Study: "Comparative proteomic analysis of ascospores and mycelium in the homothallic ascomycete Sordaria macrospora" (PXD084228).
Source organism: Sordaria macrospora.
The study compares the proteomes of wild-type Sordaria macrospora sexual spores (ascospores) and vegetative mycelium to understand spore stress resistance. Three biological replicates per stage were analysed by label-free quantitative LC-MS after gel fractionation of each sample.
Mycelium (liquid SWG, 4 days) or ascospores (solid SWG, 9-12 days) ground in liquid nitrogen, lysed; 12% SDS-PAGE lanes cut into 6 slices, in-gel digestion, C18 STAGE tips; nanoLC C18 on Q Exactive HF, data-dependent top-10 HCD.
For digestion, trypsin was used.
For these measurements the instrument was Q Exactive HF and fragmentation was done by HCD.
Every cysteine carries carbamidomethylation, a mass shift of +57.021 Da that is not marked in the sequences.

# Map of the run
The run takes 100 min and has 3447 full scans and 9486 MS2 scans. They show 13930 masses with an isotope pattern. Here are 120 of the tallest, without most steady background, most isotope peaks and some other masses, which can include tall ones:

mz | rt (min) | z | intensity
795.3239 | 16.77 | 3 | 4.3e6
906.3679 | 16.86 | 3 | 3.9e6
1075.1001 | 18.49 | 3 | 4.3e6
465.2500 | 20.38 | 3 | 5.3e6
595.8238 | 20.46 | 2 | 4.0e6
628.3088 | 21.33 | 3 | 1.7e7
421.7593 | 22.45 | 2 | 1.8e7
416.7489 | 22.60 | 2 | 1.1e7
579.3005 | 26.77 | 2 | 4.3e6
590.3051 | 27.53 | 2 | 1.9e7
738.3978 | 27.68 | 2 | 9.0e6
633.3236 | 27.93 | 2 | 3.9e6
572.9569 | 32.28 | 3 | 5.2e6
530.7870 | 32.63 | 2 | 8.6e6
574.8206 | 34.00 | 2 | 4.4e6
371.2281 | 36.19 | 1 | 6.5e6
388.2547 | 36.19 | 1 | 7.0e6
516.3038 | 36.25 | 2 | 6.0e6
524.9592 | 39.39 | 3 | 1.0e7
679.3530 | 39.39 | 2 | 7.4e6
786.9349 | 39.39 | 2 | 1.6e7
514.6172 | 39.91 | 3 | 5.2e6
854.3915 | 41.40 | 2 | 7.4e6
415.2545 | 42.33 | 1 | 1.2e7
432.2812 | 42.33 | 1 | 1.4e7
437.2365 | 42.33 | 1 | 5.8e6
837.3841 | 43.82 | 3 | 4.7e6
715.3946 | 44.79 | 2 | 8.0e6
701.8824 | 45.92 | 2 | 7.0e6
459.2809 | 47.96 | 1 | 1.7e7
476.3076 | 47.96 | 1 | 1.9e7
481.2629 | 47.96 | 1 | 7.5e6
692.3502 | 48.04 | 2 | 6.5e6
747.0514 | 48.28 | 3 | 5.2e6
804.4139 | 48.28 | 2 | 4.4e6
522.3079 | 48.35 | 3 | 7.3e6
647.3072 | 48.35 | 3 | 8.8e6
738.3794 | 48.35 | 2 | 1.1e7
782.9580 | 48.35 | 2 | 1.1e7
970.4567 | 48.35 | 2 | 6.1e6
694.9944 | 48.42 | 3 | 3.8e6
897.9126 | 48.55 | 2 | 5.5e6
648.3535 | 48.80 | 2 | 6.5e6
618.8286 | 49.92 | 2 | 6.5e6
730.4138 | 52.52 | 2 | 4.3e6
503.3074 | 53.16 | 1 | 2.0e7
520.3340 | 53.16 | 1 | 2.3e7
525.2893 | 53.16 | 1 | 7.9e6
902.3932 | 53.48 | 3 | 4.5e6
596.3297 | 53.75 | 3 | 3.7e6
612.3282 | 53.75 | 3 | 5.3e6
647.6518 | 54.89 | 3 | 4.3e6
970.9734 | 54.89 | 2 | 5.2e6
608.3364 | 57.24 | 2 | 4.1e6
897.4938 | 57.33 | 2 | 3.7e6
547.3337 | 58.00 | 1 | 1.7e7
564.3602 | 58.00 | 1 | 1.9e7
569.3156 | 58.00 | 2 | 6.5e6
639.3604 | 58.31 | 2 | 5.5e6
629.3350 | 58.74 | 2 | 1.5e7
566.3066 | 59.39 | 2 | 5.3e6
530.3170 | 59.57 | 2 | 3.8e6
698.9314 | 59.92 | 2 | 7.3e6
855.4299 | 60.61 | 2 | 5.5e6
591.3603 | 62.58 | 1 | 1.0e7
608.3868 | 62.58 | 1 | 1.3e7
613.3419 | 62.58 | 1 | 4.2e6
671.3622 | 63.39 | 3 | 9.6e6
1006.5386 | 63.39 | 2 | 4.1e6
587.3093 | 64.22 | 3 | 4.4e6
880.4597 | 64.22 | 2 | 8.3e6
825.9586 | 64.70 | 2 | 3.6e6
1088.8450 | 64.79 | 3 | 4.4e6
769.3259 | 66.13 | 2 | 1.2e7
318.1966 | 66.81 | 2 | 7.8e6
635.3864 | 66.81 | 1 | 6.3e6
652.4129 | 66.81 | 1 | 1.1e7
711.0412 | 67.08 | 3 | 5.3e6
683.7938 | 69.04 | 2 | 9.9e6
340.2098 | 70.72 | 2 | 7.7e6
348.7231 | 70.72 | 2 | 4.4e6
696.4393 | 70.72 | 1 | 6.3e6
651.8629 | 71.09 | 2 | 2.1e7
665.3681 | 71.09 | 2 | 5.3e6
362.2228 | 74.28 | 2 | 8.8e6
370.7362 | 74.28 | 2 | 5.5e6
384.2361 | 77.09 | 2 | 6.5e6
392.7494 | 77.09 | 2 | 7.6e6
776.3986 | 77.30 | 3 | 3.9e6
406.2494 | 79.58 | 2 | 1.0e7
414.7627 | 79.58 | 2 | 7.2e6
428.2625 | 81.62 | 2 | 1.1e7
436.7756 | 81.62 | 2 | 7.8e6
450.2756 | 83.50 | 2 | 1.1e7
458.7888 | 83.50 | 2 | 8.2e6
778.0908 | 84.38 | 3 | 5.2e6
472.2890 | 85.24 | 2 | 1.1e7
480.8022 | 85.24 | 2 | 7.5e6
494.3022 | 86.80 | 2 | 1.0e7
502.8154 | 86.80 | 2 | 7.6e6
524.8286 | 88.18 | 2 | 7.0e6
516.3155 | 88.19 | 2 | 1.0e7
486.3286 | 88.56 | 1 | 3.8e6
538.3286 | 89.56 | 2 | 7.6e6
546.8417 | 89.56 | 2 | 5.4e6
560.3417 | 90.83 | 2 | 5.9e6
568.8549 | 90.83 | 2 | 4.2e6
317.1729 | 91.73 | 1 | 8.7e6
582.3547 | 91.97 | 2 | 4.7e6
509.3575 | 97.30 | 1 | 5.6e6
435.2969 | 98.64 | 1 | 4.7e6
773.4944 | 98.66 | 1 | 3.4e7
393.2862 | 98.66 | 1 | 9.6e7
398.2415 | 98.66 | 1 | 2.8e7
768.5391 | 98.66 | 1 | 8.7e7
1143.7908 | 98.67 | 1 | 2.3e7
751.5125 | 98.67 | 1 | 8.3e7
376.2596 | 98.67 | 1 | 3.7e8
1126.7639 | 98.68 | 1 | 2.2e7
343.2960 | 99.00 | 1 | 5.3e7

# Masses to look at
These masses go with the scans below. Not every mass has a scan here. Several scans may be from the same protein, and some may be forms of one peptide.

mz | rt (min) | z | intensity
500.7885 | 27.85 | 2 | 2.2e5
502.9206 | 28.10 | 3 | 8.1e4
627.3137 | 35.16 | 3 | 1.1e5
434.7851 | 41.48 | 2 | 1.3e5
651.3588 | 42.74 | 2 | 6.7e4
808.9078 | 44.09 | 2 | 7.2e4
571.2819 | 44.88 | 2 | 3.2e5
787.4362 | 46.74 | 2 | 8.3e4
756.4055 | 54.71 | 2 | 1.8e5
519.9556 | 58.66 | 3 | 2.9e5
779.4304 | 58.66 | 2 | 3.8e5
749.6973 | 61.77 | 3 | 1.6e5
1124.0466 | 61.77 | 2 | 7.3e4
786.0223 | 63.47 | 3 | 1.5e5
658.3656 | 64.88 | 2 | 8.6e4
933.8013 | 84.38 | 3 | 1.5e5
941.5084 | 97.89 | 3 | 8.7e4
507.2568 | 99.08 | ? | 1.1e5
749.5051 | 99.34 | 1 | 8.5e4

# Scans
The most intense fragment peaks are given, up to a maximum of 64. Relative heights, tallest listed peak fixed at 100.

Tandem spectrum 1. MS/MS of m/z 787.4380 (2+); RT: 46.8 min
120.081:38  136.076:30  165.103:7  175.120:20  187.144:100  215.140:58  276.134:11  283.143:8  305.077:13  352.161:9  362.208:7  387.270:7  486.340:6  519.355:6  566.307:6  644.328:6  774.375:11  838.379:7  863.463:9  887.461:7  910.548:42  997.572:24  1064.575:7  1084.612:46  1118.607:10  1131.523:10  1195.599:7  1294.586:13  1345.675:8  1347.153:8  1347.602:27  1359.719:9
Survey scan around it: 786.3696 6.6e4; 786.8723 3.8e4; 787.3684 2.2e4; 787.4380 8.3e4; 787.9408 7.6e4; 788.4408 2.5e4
Best candidate: TLFQSSPNNVVLVR (secure, 99%)
Protein: Protein SDS23 (SMACR_03525, A0A8S9A3Z6)
Fragment annotation: imm. F (120.081), y1 (175.120), a2 (187.144), b2 (215.140), int FQ (276.134), b3 (362.208), y3 (387.270), y4 (486.340), y8 (910.548), y9 (997.572), y10 (1084.612), y12 (1359.719)

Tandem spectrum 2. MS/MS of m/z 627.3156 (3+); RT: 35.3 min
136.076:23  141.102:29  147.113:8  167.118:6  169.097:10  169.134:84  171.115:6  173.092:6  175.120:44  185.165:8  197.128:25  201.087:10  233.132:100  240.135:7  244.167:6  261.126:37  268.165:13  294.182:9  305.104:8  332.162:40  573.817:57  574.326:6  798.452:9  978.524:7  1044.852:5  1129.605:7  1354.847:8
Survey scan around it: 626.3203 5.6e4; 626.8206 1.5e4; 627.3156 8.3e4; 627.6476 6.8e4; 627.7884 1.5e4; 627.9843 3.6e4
Best candidate: M[Oxidation]LAEASDPAYLEEIRR (probable, 90%)
Protein: Nuclear segregation protein (SMACR_01685, A0A8S9A1Y0)
Fragment annotation: imm. Y (136.076), int PA-CO (141.102), int PA (169.097), int AE-CO (173.092), y1 (175.120), b2-CH4SO (197.128), int AE (201.087), a2 (233.132), b2 (261.126), b3-CH4SO (268.165), b3 (332.162), y9^2 (573.817), y6-NH3 (798.452), y7 (978.524), y9-NH3 (1129.605)

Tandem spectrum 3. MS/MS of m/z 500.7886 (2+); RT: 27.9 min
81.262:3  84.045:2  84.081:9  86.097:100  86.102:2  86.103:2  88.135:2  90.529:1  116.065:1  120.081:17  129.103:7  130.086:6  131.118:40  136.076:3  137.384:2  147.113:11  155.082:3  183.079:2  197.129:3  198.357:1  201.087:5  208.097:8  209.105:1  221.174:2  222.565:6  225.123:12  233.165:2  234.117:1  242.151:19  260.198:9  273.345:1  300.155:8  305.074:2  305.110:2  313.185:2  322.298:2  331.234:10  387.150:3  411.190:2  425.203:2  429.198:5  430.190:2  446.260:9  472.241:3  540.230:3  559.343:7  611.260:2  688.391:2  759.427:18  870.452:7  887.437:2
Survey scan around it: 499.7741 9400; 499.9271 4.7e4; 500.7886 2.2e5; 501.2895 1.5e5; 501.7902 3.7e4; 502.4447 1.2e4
Best candidate: LQAELDAIK (secure, 99%)
Protein: Nuclear segregation protein (SMACR_01685, A0A8S9A1Y0)
Fragment annotation: imm. E-H2O (84.045), imm. K-NH3 (84.081), imm. L/I (86.097), y1-H2O (129.103), y1-NH3 (130.086), y1 (147.113), int AE-H2O (183.079), int AE (201.087), b2-NH3 (225.123), b2 (242.151), y2 (260.198), int LDA (300.155), b3 (313.185), y3 (331.234), b4-NH3 (425.203), int AELD (429.198), y4 (446.260), y5 (559.343), y6 (688.391), y7 (759.427), y8-NH3 (870.452)

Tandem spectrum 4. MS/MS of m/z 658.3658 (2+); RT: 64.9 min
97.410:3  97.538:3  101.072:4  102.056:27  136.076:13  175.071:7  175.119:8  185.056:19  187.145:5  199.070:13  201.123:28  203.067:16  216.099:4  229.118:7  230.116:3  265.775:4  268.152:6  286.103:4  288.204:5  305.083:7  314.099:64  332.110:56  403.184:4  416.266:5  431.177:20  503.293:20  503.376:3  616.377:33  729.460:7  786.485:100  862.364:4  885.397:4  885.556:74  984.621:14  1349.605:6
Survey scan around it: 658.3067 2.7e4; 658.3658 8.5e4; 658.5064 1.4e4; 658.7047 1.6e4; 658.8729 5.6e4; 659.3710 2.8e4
Best candidate: DSEVVGILSQLR (secure, 99%)
Protein: Protein SDS23 (SMACR_03525, A0A8S9A3Z6)
Fragment annotation: imm. Q (101.072), imm. E (102.056), a2 (175.071), y1 (175.119), b2-H2O (185.056), int LS (201.123), b2 (203.067), int SQ (216.099), int EV (229.118), y2 (288.204), b3-H2O (314.099), b3 (332.110), a4 (403.184), y3 (416.266), b4 (431.177), y4 (503.293), y5 (616.377), y6 (729.460), y7 (786.485), y8 (885.556), y9 (984.621)

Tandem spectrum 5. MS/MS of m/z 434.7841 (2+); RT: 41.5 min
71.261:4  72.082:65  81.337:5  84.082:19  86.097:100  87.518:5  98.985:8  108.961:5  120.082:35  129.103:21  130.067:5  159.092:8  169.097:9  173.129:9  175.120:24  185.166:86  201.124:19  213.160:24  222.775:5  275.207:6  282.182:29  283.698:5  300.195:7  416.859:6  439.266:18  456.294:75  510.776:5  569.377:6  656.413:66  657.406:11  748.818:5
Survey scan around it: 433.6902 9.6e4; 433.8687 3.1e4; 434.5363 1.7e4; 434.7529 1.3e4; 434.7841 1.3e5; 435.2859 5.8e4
Best candidate: VLSIPALR (secure, 98%)
Protein: Anthranilate synthase (SMACR_08688, A0A8S8ZG58)
Fragment annotation: imm. V (72.082), imm. L/I (86.097), int PA (169.097), int LS-CO (173.129), y1 (175.120), a2 (185.166), int LS (201.124), b2 (213.160), b3-H2O (282.182), b3 (300.195), y4-NH3 (439.266), y4 (456.294), y5 (569.377), y6 (656.413)

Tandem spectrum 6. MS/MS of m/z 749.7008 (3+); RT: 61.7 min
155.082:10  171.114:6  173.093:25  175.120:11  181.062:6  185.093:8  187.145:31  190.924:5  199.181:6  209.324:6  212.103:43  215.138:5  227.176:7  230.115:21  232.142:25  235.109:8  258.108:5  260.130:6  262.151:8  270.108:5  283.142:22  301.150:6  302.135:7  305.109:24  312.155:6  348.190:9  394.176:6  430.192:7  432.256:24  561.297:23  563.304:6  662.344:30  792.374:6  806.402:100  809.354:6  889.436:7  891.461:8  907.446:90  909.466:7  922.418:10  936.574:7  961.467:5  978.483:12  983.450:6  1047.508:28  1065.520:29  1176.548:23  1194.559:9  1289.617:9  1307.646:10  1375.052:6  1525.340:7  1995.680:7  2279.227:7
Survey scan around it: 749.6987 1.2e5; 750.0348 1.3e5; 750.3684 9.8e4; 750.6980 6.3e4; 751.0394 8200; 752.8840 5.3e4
Best candidate: GATAEYSFLLESATGSTETVGR (secure, 99%)
Protein: Anthranilate synthase (SMACR_08688, A0A8S8ZG58)
Fragment annotation: int AT-H2O (155.082), int AT (173.093), y1 (175.120), int LL-CO (199.181), b3-H2O (212.103), int LL (227.176), b3 (230.115), y2 (232.142), int SF (235.109), b4-H2O (283.142), b4 (301.150), int TAE (302.135), int SFL (348.190), b5 (430.192), y4 (432.256), y5 (561.297), y6 (662.344), y8 (806.402), b8-H2O (809.354), y9-H2O (889.436), y9 (907.446), y17^2 (909.466), b9-H2O (922.418), y10-NH3 (961.467), y10 (978.483), y11-H2O (1047.508), y11 (1065.520), y12-H2O (1176.548), y12 (1194.559), y13-H2O (1289.617), y13 (1307.646)

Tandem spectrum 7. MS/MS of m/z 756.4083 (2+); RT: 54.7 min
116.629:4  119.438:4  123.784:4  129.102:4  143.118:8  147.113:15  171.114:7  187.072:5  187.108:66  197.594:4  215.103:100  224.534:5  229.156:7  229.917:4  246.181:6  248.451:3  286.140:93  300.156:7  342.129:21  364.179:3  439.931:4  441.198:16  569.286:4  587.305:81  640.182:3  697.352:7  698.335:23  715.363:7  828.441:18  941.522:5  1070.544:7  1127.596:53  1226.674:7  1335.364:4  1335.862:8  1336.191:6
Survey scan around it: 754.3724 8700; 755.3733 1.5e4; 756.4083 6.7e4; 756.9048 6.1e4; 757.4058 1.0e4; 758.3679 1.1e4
Best candidate: DVAVGELLQPDEVK (probable, 90%)
Protein: Protein SDS23 (SMACR_03525, A0A8S9A3Z6)
Fragment annotation: y1-H2O (129.102), int VA-CO (143.118), y1 (147.113), int VA (171.114), int GE (187.072), a2 (187.108), b2 (215.103), y2-NH3 (229.156), y2 (246.181), b3 (286.140), int GEL (300.156), int PDE (342.129), int PDEV (441.198), y5 (587.305), y6-H2O (697.352), y6-NH3 (698.335), y6 (715.363), y7 (828.441), y10 (1127.596), y11 (1226.674)

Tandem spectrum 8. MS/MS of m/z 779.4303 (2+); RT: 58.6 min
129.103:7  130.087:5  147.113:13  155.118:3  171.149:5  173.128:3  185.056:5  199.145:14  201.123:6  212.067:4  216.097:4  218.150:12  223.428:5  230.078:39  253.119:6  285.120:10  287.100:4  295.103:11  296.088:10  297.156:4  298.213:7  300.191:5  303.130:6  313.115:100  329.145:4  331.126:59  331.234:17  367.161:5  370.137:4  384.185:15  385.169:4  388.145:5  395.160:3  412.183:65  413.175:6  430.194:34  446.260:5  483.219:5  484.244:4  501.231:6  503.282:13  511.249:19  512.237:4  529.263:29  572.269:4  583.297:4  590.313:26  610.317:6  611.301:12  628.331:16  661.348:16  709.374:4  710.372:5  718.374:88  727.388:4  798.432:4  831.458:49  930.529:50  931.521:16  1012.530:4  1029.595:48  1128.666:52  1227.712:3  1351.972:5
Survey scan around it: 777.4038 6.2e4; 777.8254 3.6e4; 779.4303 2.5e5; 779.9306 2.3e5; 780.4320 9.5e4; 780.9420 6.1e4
Best candidate: DNTVVVVLGASGDLAK (secure, 99%)
Protein: Glucose-6-phosphate 1-dehydrogenase (SMACR_04606, A0A8S8ZYY3)
Fragment annotation: y1-H2O (129.103), y1-NH3 (130.087), y1 (147.113), int VV-CO (171.149), int VV (199.145), y2-NH3 (201.123), b2-H2O (212.067), int NT (216.097), y2 (218.150), b2 (230.078), int VVV (298.213), int TVV (300.191), a3 (303.130), b3-H2O (313.115), b3 (331.126), y3 (331.234), b4-H2O (412.183), b4 (430.194), y4 (446.260), y5 (503.282), b5-H2O (511.249), b5-NH3 (512.237), b5 (529.263), y6 (590.313), b6-H2O (610.317), b6-NH3 (611.301), b6 (628.331), y7 (661.348), b7-NH3 (710.372), y8 (718.374), y9 (831.458), y10 (930.529), y11 (1029.595), y12 (1128.666)

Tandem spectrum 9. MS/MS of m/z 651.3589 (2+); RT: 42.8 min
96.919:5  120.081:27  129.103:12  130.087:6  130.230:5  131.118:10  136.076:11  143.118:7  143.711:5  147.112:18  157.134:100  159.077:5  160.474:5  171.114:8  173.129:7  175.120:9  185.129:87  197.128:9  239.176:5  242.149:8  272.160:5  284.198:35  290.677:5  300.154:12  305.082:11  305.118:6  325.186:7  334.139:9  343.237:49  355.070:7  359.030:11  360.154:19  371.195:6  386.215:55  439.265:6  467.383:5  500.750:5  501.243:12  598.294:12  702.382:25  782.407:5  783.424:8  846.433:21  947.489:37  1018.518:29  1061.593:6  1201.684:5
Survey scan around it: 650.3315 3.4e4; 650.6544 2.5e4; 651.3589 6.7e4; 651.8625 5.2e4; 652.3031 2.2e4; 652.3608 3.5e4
Best candidate: ALVATGSPFDPVK (secure, 99%)
Protein: Malic enzyme (SMACR_00563, A0A8S9A138)
Fragment annotation: imm. F (120.081), y1-H2O (129.103), y1-NH3 (130.087), int VA-CO (143.118), y1 (147.112), a2 (157.134), int TG (159.077), int VA (171.114), b2 (185.129), int PV (197.128), int VAT (272.160), b3 (284.198), y3 (343.237), int PFD (360.154), y10-H2O^2 (500.750), y10-NH3^2 (501.243), y6 (702.382), y8 (846.433), y9 (947.489), y10 (1018.518)

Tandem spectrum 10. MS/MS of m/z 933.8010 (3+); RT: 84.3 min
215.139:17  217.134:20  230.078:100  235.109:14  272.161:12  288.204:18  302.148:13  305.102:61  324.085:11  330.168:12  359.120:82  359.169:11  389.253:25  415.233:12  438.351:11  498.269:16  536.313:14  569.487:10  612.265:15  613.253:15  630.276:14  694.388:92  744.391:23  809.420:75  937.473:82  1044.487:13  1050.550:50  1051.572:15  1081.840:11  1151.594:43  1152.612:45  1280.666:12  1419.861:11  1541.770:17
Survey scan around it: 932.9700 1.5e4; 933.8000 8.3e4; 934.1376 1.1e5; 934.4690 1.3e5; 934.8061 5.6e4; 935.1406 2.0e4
Best candidate: NDELGTPFGLTIDFQTLQDGTFTLR (secure, 99%)
Protein: glycine--tRNA ligase (SMACR_08842, A0A8S8ZGD1)
Fragment annotation: int LT (215.139), b2 (230.078), int LGT (272.161), y2 (288.204), int PFG (302.148), int TID (330.168), b3 (359.120), y3 (389.253), int PFGL (415.233), y4 (536.313), b6-H2O (612.265), b6-NH3 (613.253), b6 (630.276), y6 (694.388), y7 (809.420), y8 (937.473), b10 (1044.487), y9 (1050.550), y10 (1151.594), y13 (1541.770)

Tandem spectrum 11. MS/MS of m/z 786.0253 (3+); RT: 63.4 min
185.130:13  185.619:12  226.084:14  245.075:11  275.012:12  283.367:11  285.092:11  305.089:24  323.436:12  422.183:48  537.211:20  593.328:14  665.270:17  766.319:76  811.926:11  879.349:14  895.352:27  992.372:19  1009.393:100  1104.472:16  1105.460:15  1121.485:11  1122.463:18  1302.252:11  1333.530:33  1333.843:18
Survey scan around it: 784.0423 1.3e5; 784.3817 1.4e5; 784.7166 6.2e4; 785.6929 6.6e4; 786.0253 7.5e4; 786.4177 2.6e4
Best candidate: unknown

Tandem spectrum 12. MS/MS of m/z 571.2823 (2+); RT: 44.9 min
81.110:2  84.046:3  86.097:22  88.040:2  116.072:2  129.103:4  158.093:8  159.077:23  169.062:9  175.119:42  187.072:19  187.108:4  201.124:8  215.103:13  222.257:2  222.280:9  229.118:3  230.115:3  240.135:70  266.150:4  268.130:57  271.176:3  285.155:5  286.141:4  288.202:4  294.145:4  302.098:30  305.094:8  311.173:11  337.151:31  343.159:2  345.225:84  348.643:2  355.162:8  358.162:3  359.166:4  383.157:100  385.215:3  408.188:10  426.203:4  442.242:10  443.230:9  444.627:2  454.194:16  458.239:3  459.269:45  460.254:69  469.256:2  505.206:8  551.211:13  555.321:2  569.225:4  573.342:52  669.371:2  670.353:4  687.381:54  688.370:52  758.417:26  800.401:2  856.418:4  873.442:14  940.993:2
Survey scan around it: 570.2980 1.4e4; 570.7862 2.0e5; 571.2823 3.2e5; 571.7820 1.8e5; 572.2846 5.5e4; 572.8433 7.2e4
Best candidate: no confident match

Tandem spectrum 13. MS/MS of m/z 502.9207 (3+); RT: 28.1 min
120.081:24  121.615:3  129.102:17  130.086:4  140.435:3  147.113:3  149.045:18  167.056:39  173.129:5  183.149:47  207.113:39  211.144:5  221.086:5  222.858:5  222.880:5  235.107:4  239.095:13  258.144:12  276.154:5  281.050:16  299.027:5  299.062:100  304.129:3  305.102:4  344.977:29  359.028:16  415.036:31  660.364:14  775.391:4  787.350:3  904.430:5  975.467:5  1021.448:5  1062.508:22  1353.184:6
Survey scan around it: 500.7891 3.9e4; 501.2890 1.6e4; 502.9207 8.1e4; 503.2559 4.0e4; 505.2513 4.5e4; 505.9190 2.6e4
Best candidate: PISFSAEDIRDEK (secure, 99%)
Protein: Glucose-6-phosphate 1-dehydrogenase (SMACR_04606, A0A8S8ZYY3)
Fragment annotation: imm. F (120.081), y1-H2O (129.102), y1-NH3 (130.086), y1 (147.113), a2 (183.149), b2 (211.144), y2-H2O (258.144), y2 (276.154), y5 (660.364), y6 (775.391), y7 (904.430), y8 (975.467), y9 (1062.508)

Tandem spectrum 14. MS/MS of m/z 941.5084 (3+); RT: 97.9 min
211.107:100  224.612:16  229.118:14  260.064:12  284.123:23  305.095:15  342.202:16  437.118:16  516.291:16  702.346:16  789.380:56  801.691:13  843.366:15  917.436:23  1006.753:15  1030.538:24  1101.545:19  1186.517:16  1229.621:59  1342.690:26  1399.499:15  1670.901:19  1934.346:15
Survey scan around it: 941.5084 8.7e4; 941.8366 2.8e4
Best candidate: [Acetyl]-SVLPADITAELSQLLQALQSADNNIR (probable, 90%)
Protein: Importin N-terminal domain-containing protein (SMACR_03526, A0A8S9A677)
Fragment annotation: b2-H2O (211.107), b2 (229.118), int PAD (284.123), b3 (342.202), y4 (516.291), y6 (702.346), y7 (789.380), y8 (917.436), y9 (1030.538), y10 (1101.545), y11 (1229.621), y12 (1342.690), y15 (1670.901)

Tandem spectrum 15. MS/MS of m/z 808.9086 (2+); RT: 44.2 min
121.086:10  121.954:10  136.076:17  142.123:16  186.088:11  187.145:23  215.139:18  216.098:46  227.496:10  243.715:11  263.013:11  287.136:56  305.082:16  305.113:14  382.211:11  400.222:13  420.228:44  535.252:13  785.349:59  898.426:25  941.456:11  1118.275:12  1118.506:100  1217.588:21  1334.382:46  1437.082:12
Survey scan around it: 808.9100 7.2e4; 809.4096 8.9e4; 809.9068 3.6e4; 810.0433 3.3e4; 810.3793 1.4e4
Best candidate: LTGGAVGYISYDCIK (secure, 99%)
Protein: Anthranilate synthase (SMACR_08688, A0A8S8ZG58)
Fragment annotation: imm. Y (136.076), int GGA (186.088), a2 (187.145), b2 (215.139), int TGG (216.098), int TGGA (287.136), b5-H2O (382.211), b5 (400.222), y3 (420.228), y4 (535.252), y6 (785.349), y7 (898.426), y9 (1118.506), y10 (1217.588)

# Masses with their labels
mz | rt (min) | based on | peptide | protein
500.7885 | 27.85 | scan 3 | LQAELDAIK | Nuclear segregation protein (A0A8S9A1Y0)
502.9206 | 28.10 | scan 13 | PISFSAEDIRDEK | Glucose-6-phosphate 1-dehydrogenase (A0A8S8ZYY3)
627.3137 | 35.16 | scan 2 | M[Oxidation]LAEASDPAYLEEIRR | Nuclear segregation protein (A0A8S9A1Y0)
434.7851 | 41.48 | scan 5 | VLSIPALR | Anthranilate synthase (A0A8S8ZG58)
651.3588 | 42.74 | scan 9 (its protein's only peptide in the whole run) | ALVATGSPFDPVK | Malic enzyme (A0A8S9A138) (rests on one peptide)
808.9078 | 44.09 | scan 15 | LTGGAVGYISYDCIK | Anthranilate synthase (A0A8S8ZG58)
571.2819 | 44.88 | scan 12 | no label | -
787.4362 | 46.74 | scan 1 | TLFQSSPNNVVLVR | Protein SDS23 (A0A8S9A3Z6)
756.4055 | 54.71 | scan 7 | DVAVGELLQPDEVK | Protein SDS23 (A0A8S9A3Z6)
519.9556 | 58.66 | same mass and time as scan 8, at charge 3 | DNTVVVVLGASGDLAK | Glucose-6-phosphate 1-dehydrogenase (A0A8S8ZYY3)
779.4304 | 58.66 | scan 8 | DNTVVVVLGASGDLAK | Glucose-6-phosphate 1-dehydrogenase (A0A8S8ZYY3)
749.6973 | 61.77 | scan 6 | GATAEYSFLLESATGSTETVGR | Anthranilate synthase (A0A8S8ZG58)
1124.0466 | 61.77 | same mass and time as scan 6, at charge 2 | GATAEYSFLLESATGSTETVGR | Anthranilate synthase (A0A8S8ZG58)
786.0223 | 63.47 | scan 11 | no label | -
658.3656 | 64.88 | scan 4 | DSEVVGILSQLR | Protein SDS23 (A0A8S9A3Z6)
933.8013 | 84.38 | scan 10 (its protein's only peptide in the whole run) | NDELGTPFGLTIDFQTLQDGTFTLR | glycine--tRNA ligase (A0A8S8ZGD1) (rests on one peptide)
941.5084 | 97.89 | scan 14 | [Acetyl]-SVLPADITAELSQLLQALQSADNNIR | Importin N-terminal domain-containing protein (A0A8S9A677)
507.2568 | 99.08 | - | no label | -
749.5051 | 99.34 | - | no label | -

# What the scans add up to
- Scans 1, 4 and 7: 3 peptides of Protein SDS23 (SMACR_03525, A0A8S9A3Z6). These scans cover residues 115-128, 142-155 and 249-260 of its 544 residues.
- Scans 2 and 3: 2 peptides of Nuclear segregation protein (SMACR_01685, A0A8S9A1Y0). These scans cover residues 202-210 and 289-304 of its 489 residues.
- Scans 5, 6 and 15: 3 peptides of Anthranilate synthase (SMACR_08688, A0A8S8ZG58). These scans cover residues 59-80, 117-124 and 128-142 of its 582 residues.
- Scans 8 and 13: 2 peptides of Glucose-6-phosphate 1-dehydrogenase (SMACR_04606, A0A8S8ZYY3). These scans cover residues 14-29 and 262-274 of its 506 residues.